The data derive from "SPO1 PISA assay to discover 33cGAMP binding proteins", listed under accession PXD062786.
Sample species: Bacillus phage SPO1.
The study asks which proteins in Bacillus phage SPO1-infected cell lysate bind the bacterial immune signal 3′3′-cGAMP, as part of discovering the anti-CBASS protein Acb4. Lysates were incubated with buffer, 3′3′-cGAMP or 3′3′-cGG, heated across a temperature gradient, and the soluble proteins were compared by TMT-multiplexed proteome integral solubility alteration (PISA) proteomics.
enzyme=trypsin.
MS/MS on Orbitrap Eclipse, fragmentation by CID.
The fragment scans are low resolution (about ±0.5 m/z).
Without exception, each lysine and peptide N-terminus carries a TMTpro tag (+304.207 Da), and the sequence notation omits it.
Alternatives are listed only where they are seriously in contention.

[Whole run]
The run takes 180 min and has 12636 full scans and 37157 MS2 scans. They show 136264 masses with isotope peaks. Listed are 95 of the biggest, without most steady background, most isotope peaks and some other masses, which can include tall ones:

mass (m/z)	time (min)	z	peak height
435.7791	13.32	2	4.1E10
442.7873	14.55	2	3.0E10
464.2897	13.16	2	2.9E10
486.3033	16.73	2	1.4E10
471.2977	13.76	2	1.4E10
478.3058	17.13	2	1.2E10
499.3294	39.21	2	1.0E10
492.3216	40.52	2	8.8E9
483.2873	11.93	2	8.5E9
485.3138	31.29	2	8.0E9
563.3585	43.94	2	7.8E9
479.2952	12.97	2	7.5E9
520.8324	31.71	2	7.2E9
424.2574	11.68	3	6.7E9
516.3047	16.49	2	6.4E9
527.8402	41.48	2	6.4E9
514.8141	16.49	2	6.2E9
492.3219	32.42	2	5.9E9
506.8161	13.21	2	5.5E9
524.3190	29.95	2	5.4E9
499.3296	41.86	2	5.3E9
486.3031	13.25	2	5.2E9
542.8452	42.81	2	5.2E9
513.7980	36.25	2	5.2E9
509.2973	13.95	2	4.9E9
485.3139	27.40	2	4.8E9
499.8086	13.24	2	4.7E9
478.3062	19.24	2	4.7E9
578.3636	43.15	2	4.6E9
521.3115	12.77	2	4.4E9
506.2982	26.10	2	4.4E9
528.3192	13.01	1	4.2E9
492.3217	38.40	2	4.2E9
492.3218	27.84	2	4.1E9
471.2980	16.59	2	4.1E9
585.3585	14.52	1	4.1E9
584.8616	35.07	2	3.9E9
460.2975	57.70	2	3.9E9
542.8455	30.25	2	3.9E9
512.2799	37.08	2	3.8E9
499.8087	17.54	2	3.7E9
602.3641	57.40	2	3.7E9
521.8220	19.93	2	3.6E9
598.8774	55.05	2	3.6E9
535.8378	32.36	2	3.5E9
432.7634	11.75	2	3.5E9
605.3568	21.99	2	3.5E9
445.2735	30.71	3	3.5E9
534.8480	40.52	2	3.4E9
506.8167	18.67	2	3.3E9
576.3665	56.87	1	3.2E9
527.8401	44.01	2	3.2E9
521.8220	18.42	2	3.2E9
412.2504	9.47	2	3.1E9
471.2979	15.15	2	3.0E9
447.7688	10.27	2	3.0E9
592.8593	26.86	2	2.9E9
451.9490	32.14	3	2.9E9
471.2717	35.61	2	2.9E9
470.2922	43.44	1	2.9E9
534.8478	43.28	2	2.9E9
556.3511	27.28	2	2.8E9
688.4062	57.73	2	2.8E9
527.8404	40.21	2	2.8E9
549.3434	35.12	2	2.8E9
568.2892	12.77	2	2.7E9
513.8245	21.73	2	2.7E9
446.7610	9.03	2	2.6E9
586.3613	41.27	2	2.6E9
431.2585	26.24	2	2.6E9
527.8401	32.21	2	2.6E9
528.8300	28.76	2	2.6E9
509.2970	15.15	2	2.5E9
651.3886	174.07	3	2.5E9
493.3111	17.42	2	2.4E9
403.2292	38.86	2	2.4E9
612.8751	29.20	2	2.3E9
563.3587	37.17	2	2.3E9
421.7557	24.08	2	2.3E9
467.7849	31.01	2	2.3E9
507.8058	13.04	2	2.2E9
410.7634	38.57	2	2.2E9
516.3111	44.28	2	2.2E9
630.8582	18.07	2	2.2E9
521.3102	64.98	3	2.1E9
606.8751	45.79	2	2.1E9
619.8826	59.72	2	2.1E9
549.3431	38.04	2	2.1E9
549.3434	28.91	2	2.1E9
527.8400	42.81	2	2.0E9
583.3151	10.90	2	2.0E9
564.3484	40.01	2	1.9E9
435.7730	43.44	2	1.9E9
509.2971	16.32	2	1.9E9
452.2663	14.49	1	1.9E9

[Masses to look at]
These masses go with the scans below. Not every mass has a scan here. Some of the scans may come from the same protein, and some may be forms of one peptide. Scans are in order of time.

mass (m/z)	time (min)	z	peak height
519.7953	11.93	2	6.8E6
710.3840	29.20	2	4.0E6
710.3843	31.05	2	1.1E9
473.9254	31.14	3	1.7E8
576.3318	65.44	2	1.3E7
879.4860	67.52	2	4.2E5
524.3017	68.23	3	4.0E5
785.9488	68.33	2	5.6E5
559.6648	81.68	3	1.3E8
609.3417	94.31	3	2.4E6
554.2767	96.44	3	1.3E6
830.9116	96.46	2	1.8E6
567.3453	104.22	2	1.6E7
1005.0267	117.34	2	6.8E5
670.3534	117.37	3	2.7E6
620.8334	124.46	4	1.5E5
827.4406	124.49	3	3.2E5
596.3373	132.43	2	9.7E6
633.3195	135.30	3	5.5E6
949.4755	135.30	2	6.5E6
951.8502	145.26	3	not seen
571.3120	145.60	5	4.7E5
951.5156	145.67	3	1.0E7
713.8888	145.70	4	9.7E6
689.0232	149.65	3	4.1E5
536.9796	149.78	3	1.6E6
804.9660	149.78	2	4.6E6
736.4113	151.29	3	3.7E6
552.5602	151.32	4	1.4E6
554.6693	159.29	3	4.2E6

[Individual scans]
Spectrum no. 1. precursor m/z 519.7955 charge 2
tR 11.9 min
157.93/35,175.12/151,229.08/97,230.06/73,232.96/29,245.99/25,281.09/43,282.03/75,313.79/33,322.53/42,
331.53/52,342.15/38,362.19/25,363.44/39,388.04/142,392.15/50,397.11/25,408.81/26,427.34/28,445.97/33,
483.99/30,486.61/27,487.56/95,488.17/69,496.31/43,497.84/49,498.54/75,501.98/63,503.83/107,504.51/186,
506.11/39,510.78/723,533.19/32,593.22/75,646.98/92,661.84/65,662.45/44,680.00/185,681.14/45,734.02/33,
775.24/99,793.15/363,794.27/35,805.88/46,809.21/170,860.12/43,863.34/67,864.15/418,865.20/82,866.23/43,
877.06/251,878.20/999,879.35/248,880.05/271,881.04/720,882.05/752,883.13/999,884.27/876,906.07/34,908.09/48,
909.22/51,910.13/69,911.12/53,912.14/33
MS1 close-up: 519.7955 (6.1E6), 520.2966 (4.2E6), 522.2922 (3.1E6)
Candidate sequences:
* SNSSIAR, probability 0.99
Marked peaks:
157.93/35 "y1-NH3",175.12/151 "y1",229.08/97 "unassigned",230.06/73 "unassigned",232.96/29 "unassigned",245.99/25 "y2",281.09/43 "unassigned",282.03/75 "unassigned",313.79/33 "unassigned",322.53/42 "unassigned",
331.53/52 "unassigned",342.15/38 "unassigned",362.19/25 "unassigned",363.44/39 "unassigned",388.04/142 "unassigned",392.15/50 "b1",397.11/25 "unassigned",408.81/26 "unassigned",427.34/28 "unassigned",445.97/33 "y4",
483.99/30 "unassigned",486.61/27 "unassigned",487.56/95 "unassigned",488.17/69 "unassigned",496.31/43 "unassigned",497.84/49 "unassigned",498.54/75 "unassigned",501.98/63 "unassigned",503.83/107 "unassigned",504.51/186 "unassigned",
506.11/39 "b2",510.78/723 "precursor-H2O++",533.19/32 "y5",593.22/75 "b3",646.98/92 "y6",661.84/65 "unassigned",662.45/44 "unassigned",680.00/185 "b4",681.14/45 "b4 13C",734.02/33 "unassigned",
775.24/99 "b5-H2O",793.15/363 "b5",794.27/35 "b5 13C",805.88/46 "unassigned",809.21/170 "unassigned",860.12/43 "unassigned",863.34/67 "unassigned",864.15/418 "b6",865.20/82 "b6 13C",866.23/43 "unassigned",
877.06/251 "unassigned",878.20/999 "unassigned",879.35/248 "unassigned",880.05/271 "unassigned",881.04/720 "unassigned",882.05/752 "unassigned",883.13/999 "unassigned",884.27/876 "unassigned",906.07/34 "unassigned",908.09/48 "unassigned",
909.22/51 "unassigned",910.13/69 "unassigned",911.12/53 "unassigned",912.14/33 "unassigned"

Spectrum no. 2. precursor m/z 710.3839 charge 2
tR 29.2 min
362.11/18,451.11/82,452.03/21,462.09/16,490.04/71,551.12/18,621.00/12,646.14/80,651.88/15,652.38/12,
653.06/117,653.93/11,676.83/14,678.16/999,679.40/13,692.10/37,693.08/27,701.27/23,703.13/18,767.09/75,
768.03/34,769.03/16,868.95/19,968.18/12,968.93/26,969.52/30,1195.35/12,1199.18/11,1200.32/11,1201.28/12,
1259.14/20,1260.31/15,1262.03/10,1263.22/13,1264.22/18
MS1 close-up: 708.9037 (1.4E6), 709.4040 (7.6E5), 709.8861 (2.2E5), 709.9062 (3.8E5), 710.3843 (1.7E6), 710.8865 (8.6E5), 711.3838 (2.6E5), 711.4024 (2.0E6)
Candidate sequences:
* M(+15.99)VTDSDK, probability 0.99
Marked peaks:
362.11/18 "unassigned",451.11/82 "y1",452.03/21 "unassigned",462.09/16 "unassigned",490.04/71 "unassigned",551.12/18 "unassigned",621.00/12 "unassigned",646.14/80 "unassigned",651.88/15 "unassigned",652.38/12 "unassigned",
653.06/117 "y3",653.93/11 "y3 13C",676.83/14 "unassigned",678.16/999 "unassigned",679.40/13 "unassigned",692.10/37 "unassigned",693.08/27 "unassigned",701.27/23 "precursor-H2O++",703.13/18 "unassigned",767.09/75 "b4",
768.03/34 "b4 13C",769.03/16 "unassigned",868.95/19 "unassigned",968.18/12 "unassigned",968.93/26 "unassigned",969.52/30 "unassigned",1195.35/12 "unassigned",1199.18/11 "unassigned",1200.32/11 "unassigned",1201.28/12 "unassigned",
1259.14/20 "unassigned",1260.31/15 "unassigned",1262.03/10 "unassigned",1263.22/13 "unassigned",1264.22/18 "unassigned"

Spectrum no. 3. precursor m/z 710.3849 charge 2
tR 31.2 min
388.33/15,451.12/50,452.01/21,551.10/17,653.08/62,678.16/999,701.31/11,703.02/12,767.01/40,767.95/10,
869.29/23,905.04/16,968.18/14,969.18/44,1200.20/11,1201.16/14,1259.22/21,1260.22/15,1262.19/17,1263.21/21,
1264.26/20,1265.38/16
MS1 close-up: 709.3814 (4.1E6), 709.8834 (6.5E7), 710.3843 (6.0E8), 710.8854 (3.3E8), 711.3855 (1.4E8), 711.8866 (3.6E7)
Same precursor as scan 2, but 2 min later. Shared peaks include that scan's b4, y1 and y3.
Candidate sequences:
* M(+15.99)VTDSDK, probability 0.85
Marked peaks:
388.33/15 "unassigned",451.12/50 "y1",452.01/21 "unassigned",551.10/17 "b2",653.08/62 "y3",678.16/999 "unassigned",701.31/11 "unassigned",703.02/12 "unassigned",767.01/40 "b4",767.95/10 "b4 13C",
869.29/23 "y5",905.04/16 "unassigned",968.18/14 "unassigned",969.18/44 "b6",1200.20/11 "unassigned",1201.16/14 "unassigned",1259.22/21 "unassigned",1260.22/15 "unassigned",1262.19/17 "unassigned",1263.21/21 "unassigned",
1264.26/20 "unassigned",1265.38/16 "unassigned"

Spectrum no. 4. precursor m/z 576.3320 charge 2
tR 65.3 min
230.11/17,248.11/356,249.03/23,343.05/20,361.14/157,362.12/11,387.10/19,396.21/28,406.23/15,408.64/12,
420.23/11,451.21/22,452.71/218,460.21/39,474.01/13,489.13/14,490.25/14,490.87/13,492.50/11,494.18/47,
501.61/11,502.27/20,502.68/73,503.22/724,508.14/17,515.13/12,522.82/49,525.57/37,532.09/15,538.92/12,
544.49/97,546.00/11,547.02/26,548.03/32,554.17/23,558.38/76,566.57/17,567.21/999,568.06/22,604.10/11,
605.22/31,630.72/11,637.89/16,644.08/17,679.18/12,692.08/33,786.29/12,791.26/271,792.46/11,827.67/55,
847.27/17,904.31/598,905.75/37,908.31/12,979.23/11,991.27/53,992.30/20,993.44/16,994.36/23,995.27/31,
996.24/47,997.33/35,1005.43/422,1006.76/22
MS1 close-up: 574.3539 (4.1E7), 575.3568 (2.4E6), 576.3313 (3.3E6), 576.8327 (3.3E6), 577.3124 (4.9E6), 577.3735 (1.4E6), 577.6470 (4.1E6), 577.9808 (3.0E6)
Candidate sequences:
* TAGASVLTQ, probability 0.98
Marked peaks:
230.11/17 "unassigned",248.11/356 "y2",249.03/23 "unassigned",343.05/20 "unassigned",361.14/157 "y3",362.12/11 "y3 13C",387.10/19 "unassigned",396.21/28 "unassigned",406.23/15 "unassigned",408.64/12 "unassigned",
420.23/11 "unassigned",451.21/22 "unassigned",452.71/218 "unassigned",460.21/39 "y4",474.01/13 "unassigned",489.13/14 "unassigned",490.25/14 "unassigned",490.87/13 "unassigned",492.50/11 "unassigned",494.18/47 "unassigned",
501.61/11 "unassigned",502.27/20 "unassigned",502.68/73 "unassigned",503.22/724 "unassigned",508.14/17 "unassigned",515.13/12 "unassigned",522.82/49 "unassigned",525.57/37 "unassigned",532.09/15 "unassigned",538.92/12 "unassigned",
544.49/97 "unassigned",546.00/11 "unassigned",547.02/26 "y5",548.03/32 "unassigned",554.17/23 "unassigned",558.38/76 "unassigned",566.57/17 "unassigned",567.21/999 "precursor-H2O++",568.06/22 "unassigned",604.10/11 "unassigned",
605.22/31 "b4",630.72/11 "unassigned",637.89/16 "unassigned",644.08/17 "unassigned",679.18/12 "unassigned",692.08/33 "b5",786.29/12 "unassigned",791.26/271 "b6",792.46/11 "unassigned",827.67/55 "unassigned",
847.27/17 "unassigned",904.31/598 "b7",905.75/37 "unassigned",908.31/12 "unassigned",979.23/11 "unassigned",991.27/53 "unassigned",992.30/20 "unassigned",993.44/16 "unassigned",994.36/23 "unassigned",995.27/31 "unassigned",
996.24/47 "unassigned",997.33/35 "unassigned",1005.43/422 "b8",1006.76/22 "unassigned"

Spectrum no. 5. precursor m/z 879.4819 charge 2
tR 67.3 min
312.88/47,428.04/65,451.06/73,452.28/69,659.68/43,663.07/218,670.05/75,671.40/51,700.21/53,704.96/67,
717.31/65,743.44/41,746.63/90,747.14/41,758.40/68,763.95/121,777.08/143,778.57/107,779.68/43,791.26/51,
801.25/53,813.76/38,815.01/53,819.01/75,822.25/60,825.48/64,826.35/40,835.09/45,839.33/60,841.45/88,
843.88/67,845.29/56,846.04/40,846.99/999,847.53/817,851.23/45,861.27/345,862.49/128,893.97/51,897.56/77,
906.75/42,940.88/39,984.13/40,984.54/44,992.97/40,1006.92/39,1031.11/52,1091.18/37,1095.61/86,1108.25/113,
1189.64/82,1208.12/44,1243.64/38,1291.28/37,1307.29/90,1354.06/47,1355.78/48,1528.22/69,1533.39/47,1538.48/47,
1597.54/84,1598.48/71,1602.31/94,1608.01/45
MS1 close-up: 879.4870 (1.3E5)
Candidate sequences:
* VM(+15.99)VTTENPDK, probability 0.60
Marked peaks:
312.88/47 "unassigned",428.04/65 "unassigned",451.06/73 "y1",452.28/69 "unassigned",659.68/43 "unassigned",663.07/218 "y3",670.05/75 "unassigned",671.40/51 "unassigned",700.21/53 "unassigned",704.96/67 "unassigned",
717.31/65 "unassigned",743.44/41 "unassigned",746.63/90 "unassigned",747.14/41 "unassigned",758.40/68 "unassigned",763.95/121 "unassigned",777.08/143 "y4",778.57/107 "unassigned",779.68/43 "unassigned",791.26/51 "unassigned",
801.25/53 "unassigned",813.76/38 "unassigned",815.01/53 "unassigned",819.01/75 "unassigned",822.25/60 "unassigned",825.48/64 "unassigned",826.35/40 "unassigned",835.09/45 "unassigned",839.33/60 "unassigned",841.45/88 "unassigned",
843.88/67 "unassigned",845.29/56 "unassigned",846.04/40 "unassigned",846.99/999 "unassigned",847.53/817 "unassigned",851.23/45 "unassigned",861.27/345 "unassigned",862.49/128 "unassigned",893.97/51 "unassigned",897.56/77 "unassigned",
906.75/42 "unassigned",940.88/39 "unassigned",984.13/40 "unassigned",984.54/44 "unassigned",992.97/40 "unassigned",1006.92/39 "unassigned",1031.11/52 "unassigned",1091.18/37 "y7-NH3",1095.61/86 "unassigned",1108.25/113 "y7",
1189.64/82 "unassigned",1208.12/44 "unassigned",1243.64/38 "unassigned",1291.28/37 "unassigned",1307.29/90 "b9",1354.06/47 "unassigned",1355.78/48 "unassigned",1528.22/69 "unassigned",1533.39/47 "unassigned",1538.48/47 "unassigned",
1597.54/84 "unassigned",1598.48/71 "unassigned",1602.31/94 "unassigned",1608.01/45 "unassigned"

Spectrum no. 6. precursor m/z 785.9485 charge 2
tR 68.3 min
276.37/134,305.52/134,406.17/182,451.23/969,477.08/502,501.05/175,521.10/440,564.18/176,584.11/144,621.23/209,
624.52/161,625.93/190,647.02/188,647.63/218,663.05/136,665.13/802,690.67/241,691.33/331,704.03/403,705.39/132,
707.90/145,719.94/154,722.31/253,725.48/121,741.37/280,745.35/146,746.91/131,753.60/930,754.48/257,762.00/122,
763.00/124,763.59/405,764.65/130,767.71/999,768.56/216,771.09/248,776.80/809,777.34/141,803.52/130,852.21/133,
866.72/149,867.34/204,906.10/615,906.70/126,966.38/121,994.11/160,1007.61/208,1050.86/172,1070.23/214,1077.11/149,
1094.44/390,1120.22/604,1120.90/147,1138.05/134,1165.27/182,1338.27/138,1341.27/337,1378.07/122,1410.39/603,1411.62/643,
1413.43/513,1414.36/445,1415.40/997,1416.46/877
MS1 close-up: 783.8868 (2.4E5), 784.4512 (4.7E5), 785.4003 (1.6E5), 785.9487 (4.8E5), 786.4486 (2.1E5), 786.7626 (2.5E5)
Candidate sequences:
* GDQVSDTLK, probability 0.98
Marked peaks:
276.37/134 "unassigned",305.52/134 "unassigned",406.17/182 "unassigned",451.23/969 "y1",477.08/502 "b2",501.05/175 "unassigned",521.10/440 "unassigned",564.18/176 "y2",584.11/144 "unassigned",621.23/209 "unassigned",
624.52/161 "unassigned",625.93/190 "unassigned",647.02/188 "unassigned",647.63/218 "unassigned",663.05/136 "unassigned",665.13/802 "y3",690.67/241 "unassigned",691.33/331 "unassigned",704.03/403 "b4",705.39/132 "unassigned",
707.90/145 "unassigned",719.94/154 "unassigned",722.31/253 "unassigned",725.48/121 "unassigned",741.37/280 "unassigned",745.35/146 "unassigned",746.91/131 "unassigned",753.60/930 "unassigned",754.48/257 "unassigned",762.00/122 "unassigned",
763.00/124 "unassigned",763.59/405 "unassigned",764.65/130 "unassigned",767.71/999 "unassigned",768.56/216 "unassigned",771.09/248 "unassigned",776.80/809 "precursor-H2O++",777.34/141 "unassigned",803.52/130 "unassigned",852.21/133 "unassigned",
866.72/149 "unassigned",867.34/204 "y5",906.10/615 "b6",906.70/126 "unassigned",966.38/121 "y6",994.11/160 "unassigned",1007.61/208 "unassigned",1050.86/172 "unassigned",1070.23/214 "unassigned",1077.11/149 "unassigned",
1094.44/390 "y7",1120.22/604 "b8",1120.90/147 "unassigned",1138.05/134 "unassigned",1165.27/182 "unassigned",1338.27/138 "unassigned",1341.27/337 "unassigned",1378.07/122 "unassigned",1410.39/603 "unassigned",1411.62/643 "unassigned",
1413.43/513 "unassigned",1414.36/445 "unassigned",1415.40/997 "unassigned",1416.46/877 "unassigned"

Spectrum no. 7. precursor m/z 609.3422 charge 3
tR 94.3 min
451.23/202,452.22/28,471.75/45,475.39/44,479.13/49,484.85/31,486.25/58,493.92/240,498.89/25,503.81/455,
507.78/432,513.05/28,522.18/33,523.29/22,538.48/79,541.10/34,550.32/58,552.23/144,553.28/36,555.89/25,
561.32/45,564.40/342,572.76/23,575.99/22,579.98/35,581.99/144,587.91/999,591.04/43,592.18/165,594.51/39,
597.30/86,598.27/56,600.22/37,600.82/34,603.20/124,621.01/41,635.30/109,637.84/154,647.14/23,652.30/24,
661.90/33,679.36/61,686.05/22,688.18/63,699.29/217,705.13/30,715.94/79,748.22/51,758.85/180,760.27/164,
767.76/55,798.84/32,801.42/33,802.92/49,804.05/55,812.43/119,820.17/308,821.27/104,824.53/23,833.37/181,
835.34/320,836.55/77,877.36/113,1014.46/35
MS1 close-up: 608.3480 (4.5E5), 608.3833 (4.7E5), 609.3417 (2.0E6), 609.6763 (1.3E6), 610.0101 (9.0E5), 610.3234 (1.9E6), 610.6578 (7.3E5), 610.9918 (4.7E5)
Candidate sequences:
* GPFVDGHLM(+15.99)TK, probability 0.99
Marked peaks:
451.23/202 "y1",452.22/28 "y1 13C",471.75/45 "unassigned",475.39/44 "unassigned",479.13/49 "unassigned",484.85/31 "unassigned",486.25/58 "unassigned",493.92/240 "unassigned",498.89/25 "unassigned",503.81/455 "y6++",
507.78/432 "b7++",513.05/28 "unassigned",522.18/33 "unassigned",523.29/22 "unassigned",538.48/79 "unassigned",541.10/34 "unassigned",550.32/58 "unassigned",552.23/144 "y2",553.28/36 "y2 13C",555.89/25 "unassigned",
561.32/45 "y7++",564.40/342 "b8++",572.76/23 "unassigned",575.99/22 "unassigned",579.98/35 "unassigned",581.99/144 "unassigned",587.91/999 "unassigned",591.04/43 "unassigned",592.18/165 "unassigned",594.51/39 "unassigned",
597.30/86 "unassigned",598.27/56 "unassigned",600.22/37 "unassigned",600.82/34 "unassigned",603.20/124 "precursor-H2O+++",621.01/41 "unassigned",635.30/109 "unassigned",637.84/154 "b9++",647.14/23 "unassigned",652.30/24 "unassigned",
661.90/33 "unassigned",679.36/61 "unassigned",686.05/22 "unassigned",688.18/63 "unassigned",699.29/217 "y3",705.13/30 "unassigned",715.94/79 "unassigned",748.22/51 "unassigned",758.85/180 "unassigned",760.27/164 "unassigned",
767.76/55 "unassigned",798.84/32 "unassigned",801.42/33 "unassigned",802.92/49 "unassigned",804.05/55 "unassigned",812.43/119 "y4",820.17/308 "unassigned",821.27/104 "unassigned",824.53/23 "unassigned",833.37/181 "unassigned",
835.34/320 "unassigned",836.55/77 "unassigned",877.36/113 "b6",1014.46/35 "b7"

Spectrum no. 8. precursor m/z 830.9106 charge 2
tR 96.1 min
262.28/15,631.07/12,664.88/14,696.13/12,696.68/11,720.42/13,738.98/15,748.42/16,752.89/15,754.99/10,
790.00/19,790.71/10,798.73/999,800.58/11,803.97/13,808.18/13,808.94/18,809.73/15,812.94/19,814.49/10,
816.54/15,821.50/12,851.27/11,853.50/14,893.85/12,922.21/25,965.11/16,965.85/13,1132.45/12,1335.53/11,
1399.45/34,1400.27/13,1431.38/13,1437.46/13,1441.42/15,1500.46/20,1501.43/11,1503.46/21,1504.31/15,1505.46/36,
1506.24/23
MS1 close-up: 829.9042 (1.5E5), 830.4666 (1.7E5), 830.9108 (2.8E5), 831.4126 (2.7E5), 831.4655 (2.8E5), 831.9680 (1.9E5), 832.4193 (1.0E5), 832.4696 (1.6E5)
Candidate sequences:
* M(+15.99)EDIIFAGSDSR, probability 0.90
Marked peaks:
262.28/15 "unassigned",631.07/12 "unassigned",664.88/14 "unassigned",696.13/12 "unassigned",696.68/11 "unassigned",720.42/13 "unassigned",738.98/15 "unassigned",748.42/16 "unassigned",752.89/15 "unassigned",754.99/10 "unassigned",
790.00/19 "unassigned",790.71/10 "unassigned",798.73/999 "unassigned",800.58/11 "unassigned",803.97/13 "unassigned",808.18/13 "unassigned",808.94/18 "unassigned",809.73/15 "unassigned",812.94/19 "unassigned",814.49/10 "unassigned",
816.54/15 "unassigned",821.50/12 "unassigned",851.27/11 "unassigned",853.50/14 "unassigned",893.85/12 "unassigned",922.21/25 "b5",965.11/16 "unassigned",965.85/13 "unassigned",1132.45/12 "unassigned",1335.53/11 "unassigned",
1399.45/34 "b10",1400.27/13 "b10 13C",1431.38/13 "unassigned",1437.46/13 "unassigned",1441.42/15 "unassigned",1500.46/20 "unassigned",1501.43/11 "unassigned",1503.46/21 "unassigned",1504.31/15 "unassigned",1505.46/36 "unassigned",
1506.24/23 "unassigned"

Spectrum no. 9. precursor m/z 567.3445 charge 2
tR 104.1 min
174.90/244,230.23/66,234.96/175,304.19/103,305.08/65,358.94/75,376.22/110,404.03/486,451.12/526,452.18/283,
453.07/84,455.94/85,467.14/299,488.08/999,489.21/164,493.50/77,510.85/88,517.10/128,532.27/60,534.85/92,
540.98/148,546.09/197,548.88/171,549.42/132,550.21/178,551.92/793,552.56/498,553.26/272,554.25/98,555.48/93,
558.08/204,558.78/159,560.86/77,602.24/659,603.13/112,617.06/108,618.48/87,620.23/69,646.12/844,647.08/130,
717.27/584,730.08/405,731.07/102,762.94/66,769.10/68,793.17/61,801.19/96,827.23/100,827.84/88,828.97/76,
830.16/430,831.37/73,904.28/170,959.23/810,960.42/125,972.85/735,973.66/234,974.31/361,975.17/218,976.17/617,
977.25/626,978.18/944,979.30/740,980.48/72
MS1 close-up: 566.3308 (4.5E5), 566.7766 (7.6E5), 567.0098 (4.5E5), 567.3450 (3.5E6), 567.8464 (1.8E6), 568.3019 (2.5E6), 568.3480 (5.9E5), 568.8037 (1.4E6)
Candidate sequences:
* VLEAIER, probability 0.95
Marked peaks:
174.90/244 "y1",230.23/66 "unassigned",234.96/175 "unassigned",304.19/103 "unassigned",305.08/65 "unassigned",358.94/75 "unassigned",376.22/110 "a1",404.03/486 "b1",451.12/526 "unassigned",452.18/283 "unassigned",
453.07/84 "unassigned",455.94/85 "unassigned",467.14/299 "unassigned",488.08/999 "y4",489.21/164 "unassigned",493.50/77 "unassigned",510.85/88 "unassigned",517.10/128 "b2",532.27/60 "unassigned",534.85/92 "unassigned",
540.98/148 "unassigned",546.09/197 "unassigned",548.88/171 "unassigned",549.42/132 "unassigned",550.21/178 "unassigned",551.92/793 "unassigned",552.56/498 "unassigned",553.26/272 "unassigned",554.25/98 "unassigned",555.48/93 "unassigned",
558.08/204 "precursor-H2O++",558.78/159 "unassigned",560.86/77 "unassigned",602.24/659 "unassigned",603.13/112 "unassigned",617.06/108 "y5",618.48/87 "unassigned",620.23/69 "unassigned",646.12/844 "b3",647.08/130 "b3 13C",
717.27/584 "b4",730.08/405 "y6",731.07/102 "y6 13C",762.94/66 "unassigned",769.10/68 "unassigned",793.17/61 "unassigned",801.19/96 "unassigned",827.23/100 "unassigned",827.84/88 "unassigned",828.97/76 "unassigned",
830.16/430 "b5",831.37/73 "unassigned",904.28/170 "unassigned",959.23/810 "b6",960.42/125 "b6 13C",972.85/735 "unassigned",973.66/234 "unassigned",974.31/361 "unassigned",975.17/218 "unassigned",976.17/617 "unassigned",
977.25/626 "unassigned",978.18/944 "unassigned",979.30/740 "unassigned",980.48/72 "unassigned"

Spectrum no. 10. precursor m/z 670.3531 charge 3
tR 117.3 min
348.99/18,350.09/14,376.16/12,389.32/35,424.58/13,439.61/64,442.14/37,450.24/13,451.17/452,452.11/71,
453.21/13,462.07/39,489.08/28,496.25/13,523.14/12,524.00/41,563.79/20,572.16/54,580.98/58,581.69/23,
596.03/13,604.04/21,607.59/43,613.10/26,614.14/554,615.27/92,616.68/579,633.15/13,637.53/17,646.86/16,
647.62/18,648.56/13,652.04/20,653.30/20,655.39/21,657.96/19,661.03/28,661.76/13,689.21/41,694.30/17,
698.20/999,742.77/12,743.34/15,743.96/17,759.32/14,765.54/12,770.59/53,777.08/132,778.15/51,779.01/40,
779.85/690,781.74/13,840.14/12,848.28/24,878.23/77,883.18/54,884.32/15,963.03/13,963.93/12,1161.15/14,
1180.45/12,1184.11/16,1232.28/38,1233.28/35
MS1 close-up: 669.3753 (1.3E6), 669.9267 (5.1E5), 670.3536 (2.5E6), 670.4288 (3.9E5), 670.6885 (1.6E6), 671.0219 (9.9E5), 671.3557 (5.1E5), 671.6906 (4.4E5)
Candidate sequences:
* ALSSGYYDAYYK, probability 0.99
Marked peaks:
348.99/18 "unassigned",350.09/14 "unassigned",376.16/12 "unassigned",389.32/35 "unassigned",424.58/13 "unassigned",439.61/64 "unassigned",442.14/37 "b6++",450.24/13 "unassigned",451.17/452 "y1",452.11/71 "y1 13C",
453.21/13 "unassigned",462.07/39 "unassigned",489.08/28 "b2",496.25/13 "unassigned",523.14/12 "unassigned",524.00/41 "unassigned",563.79/20 "unassigned",572.16/54 "b8-H2O++",580.98/58 "b8++",581.69/23 "unassigned",
596.03/13 "unassigned",604.04/21 "unassigned",607.59/43 "b9-H2O++",613.10/26 "unassigned",614.14/554 "y2",615.27/92 "y2 13C",616.68/579 "b9++",633.15/13 "unassigned",637.53/17 "unassigned",646.86/16 "unassigned",
647.62/18 "unassigned",648.56/13 "unassigned",652.04/20 "unassigned",653.30/20 "unassigned",655.39/21 "unassigned",657.96/19 "unassigned",661.03/28 "unassigned",661.76/13 "unassigned",689.21/41 "b10-H2O++",694.30/17 "unassigned",
698.20/999 "b10++",742.77/12 "unassigned",743.34/15 "unassigned",743.96/17 "unassigned",759.32/14 "unassigned",765.54/12 "unassigned",770.59/53 "b11-H2O++",777.08/132 "y3",778.15/51 "y3 13C",779.01/40 "unassigned",
779.85/690 "b11++",781.74/13 "unassigned",840.14/12 "unassigned",848.28/24 "y4",878.23/77 "unassigned",883.18/54 "b6",884.32/15 "b6 13C",963.03/13 "unassigned",963.93/12 "unassigned",1161.15/14 "unassigned",
1180.45/12 "unassigned",1184.11/16 "unassigned",1232.28/38 "b9",1233.28/35 "b9 13C"

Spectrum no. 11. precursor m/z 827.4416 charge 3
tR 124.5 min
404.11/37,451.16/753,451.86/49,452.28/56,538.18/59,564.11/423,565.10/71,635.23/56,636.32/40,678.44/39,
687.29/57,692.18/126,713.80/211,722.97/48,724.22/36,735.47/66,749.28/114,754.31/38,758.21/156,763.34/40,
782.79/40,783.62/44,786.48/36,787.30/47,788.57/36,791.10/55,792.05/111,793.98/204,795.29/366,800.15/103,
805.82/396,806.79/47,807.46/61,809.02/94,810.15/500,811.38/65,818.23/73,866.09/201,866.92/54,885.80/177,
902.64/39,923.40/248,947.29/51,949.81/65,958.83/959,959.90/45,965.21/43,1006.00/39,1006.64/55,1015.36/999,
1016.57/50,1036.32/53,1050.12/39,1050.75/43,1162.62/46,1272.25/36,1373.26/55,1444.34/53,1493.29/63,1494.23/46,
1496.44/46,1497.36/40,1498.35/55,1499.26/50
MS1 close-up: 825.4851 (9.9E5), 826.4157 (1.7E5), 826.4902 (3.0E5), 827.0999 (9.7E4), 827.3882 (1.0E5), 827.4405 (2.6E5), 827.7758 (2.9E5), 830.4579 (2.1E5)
Candidate sequences:
* VYVEGYGEATAADTGGAIK, probability 0.99
Marked peaks:
404.11/37 "b1",451.16/753 "y1",451.86/49 "unassigned",452.28/56 "unassigned",538.18/59 "unassigned",564.11/423 "y2",565.10/71 "y2 13C",635.23/56 "y3",636.32/40 "unassigned",678.44/39 "unassigned",
687.29/57 "b10++",692.18/126 "y4",713.80/211 "b11-H2O++",722.97/48 "unassigned",724.22/36 "unassigned",735.47/66 "unassigned",749.28/114 "y5",754.31/38 "unassigned",758.21/156 "b12++",763.34/40 "unassigned",
782.79/40 "unassigned",783.62/44 "unassigned",786.48/36 "unassigned",787.30/47 "unassigned",788.57/36 "unassigned",791.10/55 "unassigned",792.05/111 "unassigned",793.98/204 "unassigned",795.29/366 "b4",800.15/103 "unassigned",
805.82/396 "y14-H2O++",806.79/47 "unassigned",807.46/61 "unassigned",809.02/94 "unassigned",810.15/500 "unassigned",811.38/65 "unassigned",818.23/73 "unassigned",866.09/201 "b14++",866.92/54 "unassigned",885.80/177 "b15-H2O++",
902.64/39 "unassigned",923.40/248 "b16++",947.29/51 "y7-H2O",949.81/65 "b17-H2O++",958.83/959 "b17++",959.90/45 "unassigned",965.21/43 "unassigned",1006.00/39 "unassigned",1006.64/55 "unassigned",1015.36/999 "b6 or b18++",
1016.57/50 "unassigned",1036.32/53 "unassigned",1050.12/39 "unassigned",1050.75/43 "unassigned",1162.62/46 "unassigned",1272.25/36 "unassigned",1373.26/55 "unassigned",1444.34/53 "unassigned",1493.29/63 "unassigned",1494.23/46 "unassigned",
1496.44/46 "unassigned",1497.36/40 "unassigned",1498.35/55 "unassigned",1499.26/50 "unassigned"

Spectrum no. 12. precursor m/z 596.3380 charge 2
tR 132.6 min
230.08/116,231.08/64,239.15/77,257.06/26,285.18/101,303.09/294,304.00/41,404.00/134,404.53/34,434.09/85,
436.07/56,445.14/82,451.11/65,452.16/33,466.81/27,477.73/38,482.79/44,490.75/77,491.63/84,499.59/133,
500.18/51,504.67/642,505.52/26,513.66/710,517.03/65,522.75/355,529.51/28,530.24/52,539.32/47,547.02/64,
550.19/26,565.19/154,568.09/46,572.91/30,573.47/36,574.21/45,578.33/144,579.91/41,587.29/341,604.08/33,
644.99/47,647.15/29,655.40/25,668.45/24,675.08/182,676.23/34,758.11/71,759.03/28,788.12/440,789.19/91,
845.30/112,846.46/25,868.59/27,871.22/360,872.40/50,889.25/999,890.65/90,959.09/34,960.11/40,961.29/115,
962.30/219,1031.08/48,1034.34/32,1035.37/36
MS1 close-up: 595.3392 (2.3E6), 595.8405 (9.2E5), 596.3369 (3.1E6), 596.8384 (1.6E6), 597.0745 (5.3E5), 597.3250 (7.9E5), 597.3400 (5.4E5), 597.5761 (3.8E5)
Candidate sequences:
* ELGALTHF, probability 0.99
Marked peaks:
230.08/116 "unassigned",231.08/64 "unassigned",239.15/77 "unassigned",257.06/26 "unassigned",285.18/101 "unassigned",303.09/294 "y2",304.00/41 "unassigned",404.00/134 "y3",404.53/34 "unassigned",434.09/85 "b1",
436.07/56 "unassigned",445.14/82 "unassigned",451.11/65 "unassigned",452.16/33 "unassigned",466.81/27 "unassigned",477.73/38 "unassigned",482.79/44 "unassigned",490.75/77 "unassigned",491.63/84 "unassigned",499.59/133 "unassigned",
500.18/51 "unassigned",504.67/642 "unassigned",505.52/26 "unassigned",513.66/710 "b7++",517.03/65 "y4",522.75/355 "unassigned",529.51/28 "unassigned",530.24/52 "unassigned",539.32/47 "unassigned",547.02/64 "b2",
550.19/26 "unassigned",565.19/154 "unassigned",568.09/46 "unassigned",572.91/30 "unassigned",573.47/36 "unassigned",574.21/45 "unassigned",578.33/144 "unassigned",579.91/41 "unassigned",587.29/341 "precursor-H2O++",604.08/33 "b3",
644.99/47 "y6",647.15/29 "unassigned",655.40/25 "unassigned",668.45/24 "unassigned",675.08/182 "b4",676.23/34 "b4 13C",758.11/71 "y7",759.03/28 "y7 13C",788.12/440 "b5",789.19/91 "b5 13C",
845.30/112 "unassigned",846.46/25 "unassigned",868.59/27 "unassigned",871.22/360 "b6-H2O",872.40/50 "b6-H2O 13C",889.25/999 "b6",890.65/90 "unassigned",959.09/34 "unassigned",960.11/40 "unassigned",961.29/115 "unassigned",
962.30/219 "unassigned",1031.08/48 "unassigned",1034.34/32 "unassigned",1035.37/36 "unassigned"

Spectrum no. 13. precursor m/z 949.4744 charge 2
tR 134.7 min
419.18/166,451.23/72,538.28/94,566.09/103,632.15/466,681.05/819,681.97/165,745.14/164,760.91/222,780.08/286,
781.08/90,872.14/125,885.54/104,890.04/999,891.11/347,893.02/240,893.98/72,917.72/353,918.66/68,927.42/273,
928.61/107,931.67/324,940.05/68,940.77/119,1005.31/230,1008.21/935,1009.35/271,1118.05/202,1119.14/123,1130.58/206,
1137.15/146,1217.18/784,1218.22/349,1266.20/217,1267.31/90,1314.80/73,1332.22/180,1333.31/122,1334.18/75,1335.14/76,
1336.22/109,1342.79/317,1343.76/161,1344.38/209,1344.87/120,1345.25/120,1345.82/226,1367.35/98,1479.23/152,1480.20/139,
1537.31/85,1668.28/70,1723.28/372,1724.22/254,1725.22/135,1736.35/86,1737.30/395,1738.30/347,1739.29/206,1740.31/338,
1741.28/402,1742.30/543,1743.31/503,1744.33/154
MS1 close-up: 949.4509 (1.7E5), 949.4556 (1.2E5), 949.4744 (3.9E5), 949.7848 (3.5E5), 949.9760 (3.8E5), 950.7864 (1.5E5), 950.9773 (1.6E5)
Candidate sequences:
* NFDVLDEETGLADR, probability 0.99
Marked peaks:
419.18/166 "b1",451.23/72 "unassigned",538.28/94 "unassigned",566.09/103 "b2",632.15/466 "y6",681.05/819 "b3",681.97/165 "b3 13C",745.14/164 "unassigned",760.91/222 "y7",780.08/286 "b4",
781.08/90 "b4 13C",872.14/125 "y8-H2O",885.54/104 "unassigned",890.04/999 "y8",891.11/347 "y8 13C",893.02/240 "b5",893.98/72 "b5 13C",917.72/353 "unassigned",918.66/68 "unassigned",927.42/273 "unassigned",
928.61/107 "unassigned",931.67/324 "unassigned",940.05/68 "precursor-H2O++",940.77/119 "unassigned",1005.31/230 "y9",1008.21/935 "b6",1009.35/271 "b6 13C",1118.05/202 "y10",1119.14/123 "y10 13C",1130.58/206 "unassigned",
1137.15/146 "b7",1217.18/784 "y11",1218.22/349 "y11 13C",1266.20/217 "b8",1267.31/90 "b8 13C",1314.80/73 "unassigned",1332.22/180 "y12",1333.31/122 "y12 13C",1334.18/75 "unassigned",1335.14/76 "unassigned",
1336.22/109 "unassigned",1342.79/317 "unassigned",1343.76/161 "unassigned",1344.38/209 "unassigned",1344.87/120 "unassigned",1345.25/120 "unassigned",1345.82/226 "unassigned",1367.35/98 "b9",1479.23/152 "y13",1480.20/139 "y13 13C",
1537.31/85 "b11",1668.28/70 "unassigned",1723.28/372 "unassigned",1724.22/254 "unassigned",1725.22/135 "unassigned",1736.35/86 "unassigned",1737.30/395 "unassigned",1738.30/347 "unassigned",1739.29/206 "unassigned",1740.31/338 "unassigned",
1741.28/402 "unassigned",1742.30/543 "unassigned",1743.31/503 "unassigned",1744.33/154 "unassigned"

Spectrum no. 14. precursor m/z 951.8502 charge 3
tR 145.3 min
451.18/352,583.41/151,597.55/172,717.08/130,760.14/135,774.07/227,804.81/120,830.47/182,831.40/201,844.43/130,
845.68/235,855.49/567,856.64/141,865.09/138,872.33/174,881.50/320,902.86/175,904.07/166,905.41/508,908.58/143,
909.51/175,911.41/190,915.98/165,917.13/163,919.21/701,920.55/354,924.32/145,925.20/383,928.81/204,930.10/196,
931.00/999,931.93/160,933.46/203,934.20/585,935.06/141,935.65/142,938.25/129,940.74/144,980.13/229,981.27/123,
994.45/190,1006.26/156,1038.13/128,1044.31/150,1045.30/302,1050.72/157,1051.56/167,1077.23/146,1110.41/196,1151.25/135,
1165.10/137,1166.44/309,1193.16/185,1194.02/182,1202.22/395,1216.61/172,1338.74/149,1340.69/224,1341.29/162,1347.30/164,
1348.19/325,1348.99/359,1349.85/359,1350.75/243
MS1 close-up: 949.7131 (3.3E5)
Candidate sequences:
* AIRDEFEPIGLNTLNNNGEK at M+1, probability 0.30
Marked peaks:
451.18/352 "y1",583.41/151 "b7++",597.55/172 "y8++",717.08/130 "b10++",760.14/135 "unassigned",774.07/227 "unassigned",804.81/120 "unassigned",830.47/182 "b12++",831.40/201 "unassigned",844.43/130 "y13++",
845.68/235 "unassigned",855.49/567 "unassigned",856.64/141 "unassigned",865.09/138 "unassigned",872.33/174 "unassigned",881.50/320 "unassigned",902.86/175 "unassigned",904.07/166 "unassigned",905.41/508 "unassigned",908.58/143 "unassigned",
909.51/175 "unassigned",911.41/190 "unassigned",915.98/165 "unassigned",917.13/163 "unassigned",919.21/701 "unassigned",920.55/354 "unassigned",924.32/145 "unassigned",925.20/383 "unassigned",928.81/204 "unassigned",930.10/196 "unassigned",
931.00/999 "unassigned",931.93/160 "unassigned",933.46/203 "unassigned",934.20/585 "unassigned",935.06/141 "unassigned",935.65/142 "unassigned",938.25/129 "unassigned",940.74/144 "unassigned",980.13/229 "unassigned",981.27/123 "unassigned",
994.45/190 "b15++",1006.26/156 "unassigned",1038.13/128 "unassigned",1044.31/150 "unassigned",1045.30/302 "unassigned",1050.72/157 "unassigned",1051.56/167 "b16++",1077.23/146 "unassigned",1110.41/196 "unassigned",1151.25/135 "unassigned",
1165.10/137 "unassigned",1166.44/309 "unassigned",1193.16/185 "unassigned",1194.02/182 "unassigned",1202.22/395 "unassigned",1216.61/172 "unassigned",1338.74/149 "unassigned",1340.69/224 "unassigned",1341.29/162 "unassigned",1347.30/164 "unassigned",
1348.19/325 "unassigned",1348.99/359 "unassigned",1349.85/359 "unassigned",1350.75/243 "unassigned"

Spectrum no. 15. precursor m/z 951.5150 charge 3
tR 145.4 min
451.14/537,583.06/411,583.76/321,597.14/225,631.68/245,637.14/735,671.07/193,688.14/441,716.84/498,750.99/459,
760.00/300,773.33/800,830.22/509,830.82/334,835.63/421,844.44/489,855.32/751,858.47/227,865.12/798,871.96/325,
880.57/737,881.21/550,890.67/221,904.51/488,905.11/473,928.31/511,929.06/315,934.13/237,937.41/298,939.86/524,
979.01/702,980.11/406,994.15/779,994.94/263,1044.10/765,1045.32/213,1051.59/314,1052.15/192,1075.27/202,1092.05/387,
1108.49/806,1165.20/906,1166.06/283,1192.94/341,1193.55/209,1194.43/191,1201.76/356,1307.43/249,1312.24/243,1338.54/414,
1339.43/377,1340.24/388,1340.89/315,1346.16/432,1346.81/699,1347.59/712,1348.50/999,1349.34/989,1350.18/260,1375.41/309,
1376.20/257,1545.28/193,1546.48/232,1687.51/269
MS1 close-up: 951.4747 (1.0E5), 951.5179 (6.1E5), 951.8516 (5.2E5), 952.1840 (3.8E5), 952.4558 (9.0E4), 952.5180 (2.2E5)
Candidate sequences:
* AIRDEFEPIGLNTLNNNGEK, probability 0.99
Marked peaks:
451.14/537 "y1",583.06/411 "b7++",583.76/321 "unassigned",597.14/225 "y8++",631.68/245 "b8++",637.14/735 "y3",671.07/193 "unassigned",688.14/441 "b9++",716.84/498 "b10++",750.99/459 "y4",
760.00/300 "b4",773.33/800 "b11++",830.22/509 "b12++",830.82/334 "unassigned",835.63/421 "unassigned",844.44/489 "y13++",855.32/751 "unassigned",858.47/227 "unassigned",865.12/798 "y5",871.96/325 "unassigned",
880.57/737 "b13++",881.21/550 "unassigned",890.67/221 "unassigned",904.51/488 "unassigned",905.11/473 "unassigned",928.31/511 "unassigned",929.06/315 "unassigned",934.13/237 "unassigned",937.41/298 "b14++",939.86/524 "unassigned",
979.01/702 "unassigned",980.11/406 "unassigned",994.15/779 "b15++",994.94/263 "unassigned",1044.10/765 "unassigned",1045.32/213 "unassigned",1051.59/314 "b16++",1052.15/192 "unassigned",1075.27/202 "y7-NH3",1092.05/387 "unassigned",
1108.49/806 "b17++",1165.20/906 "b7",1166.06/283 "b7 13C",1192.94/341 "unassigned",1193.55/209 "y8",1194.43/191 "y8 13C",1201.76/356 "b19++",1307.43/249 "y9",1312.24/243 "unassigned",1338.54/414 "unassigned",
1339.43/377 "unassigned",1340.24/388 "unassigned",1340.89/315 "unassigned",1346.16/432 "unassigned",1346.81/699 "unassigned",1347.59/712 "unassigned",1348.50/999 "unassigned",1349.34/989 "unassigned",1350.18/260 "unassigned",1375.41/309 "b9",
1376.20/257 "unassigned",1545.28/193 "unassigned",1546.48/232 "unassigned",1687.51/269 "y13"

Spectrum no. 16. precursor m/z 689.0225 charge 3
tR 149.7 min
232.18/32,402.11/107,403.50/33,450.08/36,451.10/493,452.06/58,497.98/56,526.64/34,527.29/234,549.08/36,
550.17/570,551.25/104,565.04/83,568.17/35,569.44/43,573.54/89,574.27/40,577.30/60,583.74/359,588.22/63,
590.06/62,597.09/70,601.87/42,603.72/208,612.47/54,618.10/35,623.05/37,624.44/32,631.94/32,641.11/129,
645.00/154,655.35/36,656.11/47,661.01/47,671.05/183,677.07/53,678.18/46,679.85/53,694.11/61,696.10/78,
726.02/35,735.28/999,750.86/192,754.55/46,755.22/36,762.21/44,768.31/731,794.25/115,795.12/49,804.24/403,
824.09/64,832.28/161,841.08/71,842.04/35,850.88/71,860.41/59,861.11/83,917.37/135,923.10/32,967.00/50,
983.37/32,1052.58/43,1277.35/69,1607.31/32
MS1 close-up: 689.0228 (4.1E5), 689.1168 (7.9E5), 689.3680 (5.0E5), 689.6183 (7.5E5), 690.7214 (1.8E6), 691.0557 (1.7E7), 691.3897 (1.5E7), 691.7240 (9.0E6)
Candidate sequences:
* N(+0.98)GVTM(+15.99)LDTAYIYGIGR, probability 0.80
Marked peaks:
232.18/32 "unassigned",402.11/107 "y4",403.50/33 "unassigned",450.08/36 "unassigned",451.10/493 "unassigned",452.06/58 "unassigned",497.98/56 "unassigned",526.64/34 "unassigned",527.29/234 "unassigned",549.08/36 "unassigned",
550.17/570 "unassigned",551.25/104 "unassigned",565.04/83 "y5",568.17/35 "b8-H2O++",569.44/43 "unassigned",573.54/89 "unassigned",574.27/40 "unassigned",577.30/60 "b8++",583.74/359 "unassigned",588.22/63 "unassigned",
590.06/62 "unassigned",597.09/70 "unassigned",601.87/42 "unassigned",603.72/208 "b9-H2O++",612.47/54 "unassigned",618.10/35 "unassigned",623.05/37 "unassigned",624.44/32 "unassigned",631.94/32 "unassigned",641.11/129 "unassigned",
645.00/154 "unassigned",655.35/36 "unassigned",656.11/47 "unassigned",661.01/47 "unassigned",671.05/183 "unassigned",677.07/53 "b4",678.18/46 "unassigned",679.85/53 "unassigned",694.11/61 "b10++",696.10/78 "unassigned",
726.02/35 "unassigned",735.28/999 "unassigned",750.86/192 "b11++",754.55/46 "unassigned",755.22/36 "unassigned",762.21/44 "unassigned",768.31/731 "unassigned",794.25/115 "unassigned",795.12/49 "unassigned",804.24/403 "unassigned",
824.09/64 "unassigned",832.28/161 "b12++",841.08/71 "y7",842.04/35 "y7 13C",850.88/71 "unassigned",860.41/59 "unassigned",861.11/83 "b13++",917.37/135 "b14++",923.10/32 "unassigned",967.00/50 "unassigned",
983.37/32 "unassigned",1052.58/43 "unassigned",1277.35/69 "unassigned",1607.31/32 "unassigned"

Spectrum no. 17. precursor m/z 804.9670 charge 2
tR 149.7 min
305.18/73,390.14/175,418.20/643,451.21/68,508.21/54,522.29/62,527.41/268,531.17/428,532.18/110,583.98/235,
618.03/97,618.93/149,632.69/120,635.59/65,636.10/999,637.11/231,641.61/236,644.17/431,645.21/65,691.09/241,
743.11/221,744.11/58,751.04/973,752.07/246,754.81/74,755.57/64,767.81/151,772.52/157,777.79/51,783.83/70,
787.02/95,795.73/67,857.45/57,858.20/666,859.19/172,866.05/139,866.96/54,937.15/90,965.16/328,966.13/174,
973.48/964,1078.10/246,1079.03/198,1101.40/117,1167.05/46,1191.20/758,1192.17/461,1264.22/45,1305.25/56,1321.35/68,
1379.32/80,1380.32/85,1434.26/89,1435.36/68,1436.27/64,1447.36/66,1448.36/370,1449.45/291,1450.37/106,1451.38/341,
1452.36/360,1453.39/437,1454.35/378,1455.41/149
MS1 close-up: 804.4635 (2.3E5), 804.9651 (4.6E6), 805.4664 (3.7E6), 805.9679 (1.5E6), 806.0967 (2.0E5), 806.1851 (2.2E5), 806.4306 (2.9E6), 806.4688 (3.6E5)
Candidate sequences:
* ILIVDDQYGIR, probability 0.99
Marked peaks:
305.18/73 "unassigned",390.14/175 "a1",418.20/643 "b1",451.21/68 "unassigned",508.21/54 "y4",522.29/62 "unassigned",527.41/268 "unassigned",531.17/428 "b2",532.18/110 "b2 13C",583.98/235 "unassigned",
618.03/97 "y5-H2O",618.93/149 "unassigned",632.69/120 "unassigned",635.59/65 "unassigned",636.10/999 "y5",637.11/231 "y5 13C",641.61/236 "unassigned",644.17/431 "b3",645.21/65 "b3 13C",691.09/241 "unassigned",
743.11/221 "b4",744.11/58 "b4 13C",751.04/973 "y6",752.07/246 "y6 13C",754.81/74 "unassigned",755.57/64 "unassigned",767.81/151 "unassigned",772.52/157 "unassigned",777.79/51 "unassigned",783.83/70 "unassigned",
787.02/95 "unassigned",795.73/67 "precursor-H2O++",857.45/57 "unassigned",858.20/666 "b5",859.19/172 "b5 13C",866.05/139 "y7",866.96/54 "y7 13C",937.15/90 "unassigned",965.16/328 "y8",966.13/174 "y8 13C",
973.48/964 "b6",1078.10/246 "y9",1079.03/198 "y9 13C",1101.40/117 "b7",1167.05/46 "unassigned",1191.20/758 "y10",1192.17/461 "y10 13C",1264.22/45 "b8",1305.25/56 "unassigned",1321.35/68 "b9",
1379.32/80 "unassigned",1380.32/85 "unassigned",1434.26/89 "unassigned",1435.36/68 "unassigned",1436.27/64 "unassigned",1447.36/66 "unassigned",1448.36/370 "unassigned",1449.45/291 "unassigned",1450.37/106 "unassigned",1451.38/341 "unassigned",
1452.36/360 "unassigned",1453.39/437 "unassigned",1454.35/378 "unassigned",1455.41/149 "unassigned"

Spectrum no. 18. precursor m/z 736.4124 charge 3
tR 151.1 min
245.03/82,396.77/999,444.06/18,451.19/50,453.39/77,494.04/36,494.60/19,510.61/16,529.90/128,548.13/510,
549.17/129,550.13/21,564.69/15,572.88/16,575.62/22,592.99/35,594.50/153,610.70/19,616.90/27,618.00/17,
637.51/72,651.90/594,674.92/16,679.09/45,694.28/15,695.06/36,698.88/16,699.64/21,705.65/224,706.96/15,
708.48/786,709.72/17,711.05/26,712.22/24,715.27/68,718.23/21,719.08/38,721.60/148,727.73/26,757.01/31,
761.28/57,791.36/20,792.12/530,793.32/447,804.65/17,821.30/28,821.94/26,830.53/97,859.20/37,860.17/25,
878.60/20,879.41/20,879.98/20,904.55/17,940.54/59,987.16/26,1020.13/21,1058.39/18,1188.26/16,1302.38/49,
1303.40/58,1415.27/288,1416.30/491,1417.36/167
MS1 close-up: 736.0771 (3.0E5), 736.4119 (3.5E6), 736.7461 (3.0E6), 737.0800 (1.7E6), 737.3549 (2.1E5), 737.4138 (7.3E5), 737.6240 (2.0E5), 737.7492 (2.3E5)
Candidate sequences:
* LQALEQAEDLPM(+15.99)PK, probability 0.99
Marked peaks:
245.03/82 "unassigned",396.77/999 "y4++",444.06/18 "unassigned",451.19/50 "y1",453.39/77 "unassigned",494.04/36 "unassigned",494.60/19 "unassigned",510.61/16 "unassigned",529.90/128 "b7++",548.13/510 "y2",
549.17/129 "y2 13C",550.13/21 "unassigned",564.69/15 "unassigned",572.88/16 "unassigned",575.62/22 "unassigned",592.99/35 "unassigned",594.50/153 "b8++",610.70/19 "unassigned",616.90/27 "unassigned",618.00/17 "unassigned",
637.51/72 "unassigned",651.90/594 "b9++",674.92/16 "unassigned",679.09/45 "unassigned",694.28/15 "unassigned",695.06/36 "y3",698.88/16 "unassigned",699.64/21 "unassigned",705.65/224 "unassigned",706.96/15 "unassigned",
708.48/786 "b10++",709.72/17 "unassigned",711.05/26 "unassigned",712.22/24 "unassigned",715.27/68 "unassigned",718.23/21 "unassigned",719.08/38 "unassigned",721.60/148 "unassigned",727.73/26 "unassigned",757.01/31 "b11++",
761.28/57 "unassigned",791.36/20 "unassigned",792.12/530 "y4",793.32/447 "unassigned",804.65/17 "unassigned",821.30/28 "b12-H2O++",821.94/26 "unassigned",830.53/97 "b12++",859.20/37 "b5",860.17/25 "b5 13C",
878.60/20 "unassigned",879.41/20 "unassigned",879.98/20 "unassigned",904.55/17 "unassigned",940.54/59 "unassigned",987.16/26 "b6",1020.13/21 "unassigned",1058.39/18 "b7",1188.26/16 "unassigned",1302.38/49 "b9",
1303.40/58 "unassigned",1415.27/288 "unassigned",1416.30/491 "unassigned",1417.36/167 "unassigned"

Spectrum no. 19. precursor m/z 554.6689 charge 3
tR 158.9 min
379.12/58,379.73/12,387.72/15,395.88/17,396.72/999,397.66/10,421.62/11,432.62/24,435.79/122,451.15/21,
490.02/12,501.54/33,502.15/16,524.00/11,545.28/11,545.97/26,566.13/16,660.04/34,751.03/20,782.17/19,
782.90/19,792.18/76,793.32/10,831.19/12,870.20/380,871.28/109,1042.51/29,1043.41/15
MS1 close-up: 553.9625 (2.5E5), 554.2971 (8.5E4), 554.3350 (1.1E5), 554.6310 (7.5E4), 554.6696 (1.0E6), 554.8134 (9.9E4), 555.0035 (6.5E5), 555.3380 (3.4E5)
Candidate sequences:
* LELPIPEDK, probability 0.90
Marked peaks:
379.12/58 "b4++",379.73/12 "unassigned",387.72/15 "unassigned",395.88/17 "unassigned",396.72/999 "y4++",397.66/10 "unassigned",421.62/11 "unassigned",432.62/24 "unassigned",435.79/122 "b5++",451.15/21 "y1",
490.02/12 "unassigned",501.54/33 "y6++",502.15/16 "unassigned",524.00/11 "unassigned",545.28/11 "unassigned",545.97/26 "unassigned",566.13/16 "unassigned",660.04/34 "b3",751.03/20 "unassigned",782.17/19 "unassigned",
782.90/19 "unassigned",792.18/76 "y4",793.32/10 "y4 13C",831.19/12 "unassigned",870.20/380 "b5",871.28/109 "b5 13C",1042.51/29 "unassigned",1043.41/15 "unassigned"

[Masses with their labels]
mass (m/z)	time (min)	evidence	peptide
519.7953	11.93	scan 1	SNSSIAR
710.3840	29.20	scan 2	M(+15.99)VTDSDK
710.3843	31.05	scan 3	M(+15.99)VTDSDK
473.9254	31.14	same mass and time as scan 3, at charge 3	M(+15.99)VTDSDK
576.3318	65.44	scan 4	TAGASVLTQ
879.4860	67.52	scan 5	VM(+15.99)VTTENPDK (uncertain)
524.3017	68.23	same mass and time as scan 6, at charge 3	GDQVSDTLK
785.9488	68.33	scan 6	GDQVSDTLK
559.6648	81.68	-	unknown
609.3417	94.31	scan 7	GPFVDGHLM(+15.99)TK
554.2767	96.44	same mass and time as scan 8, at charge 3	M(+15.99)EDIIFAGSDSR
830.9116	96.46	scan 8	M(+15.99)EDIIFAGSDSR
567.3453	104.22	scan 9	VLEAIER
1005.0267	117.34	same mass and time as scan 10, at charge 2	ALSSGYYDAYYK
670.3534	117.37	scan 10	ALSSGYYDAYYK
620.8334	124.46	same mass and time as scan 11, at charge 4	VYVEGYGEATAADTGGAIK
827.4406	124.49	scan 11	VYVEGYGEATAADTGGAIK
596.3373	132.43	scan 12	ELGALTHF
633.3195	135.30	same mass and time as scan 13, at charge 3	NFDVLDEETGLADR
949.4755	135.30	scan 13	NFDVLDEETGLADR
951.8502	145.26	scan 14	AIRDEFEPIGLNTLNNNGEK at M+1 (only a guess)
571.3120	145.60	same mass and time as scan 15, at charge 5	AIRDEFEPIGLNTLNNNGEK
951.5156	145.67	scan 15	AIRDEFEPIGLNTLNNNGEK
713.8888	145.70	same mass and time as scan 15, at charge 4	AIRDEFEPIGLNTLNNNGEK
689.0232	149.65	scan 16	N(+0.98)GVTM(+15.99)LDTAYIYGIGR (uncertain)
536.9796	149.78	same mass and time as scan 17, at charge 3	ILIVDDQYGIR
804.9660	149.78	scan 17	ILIVDDQYGIR
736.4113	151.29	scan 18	LQALEQAEDLPM(+15.99)PK
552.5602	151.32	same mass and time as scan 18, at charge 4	LQALEQAEDLPM(+15.99)PK
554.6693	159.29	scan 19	LELPIPEDK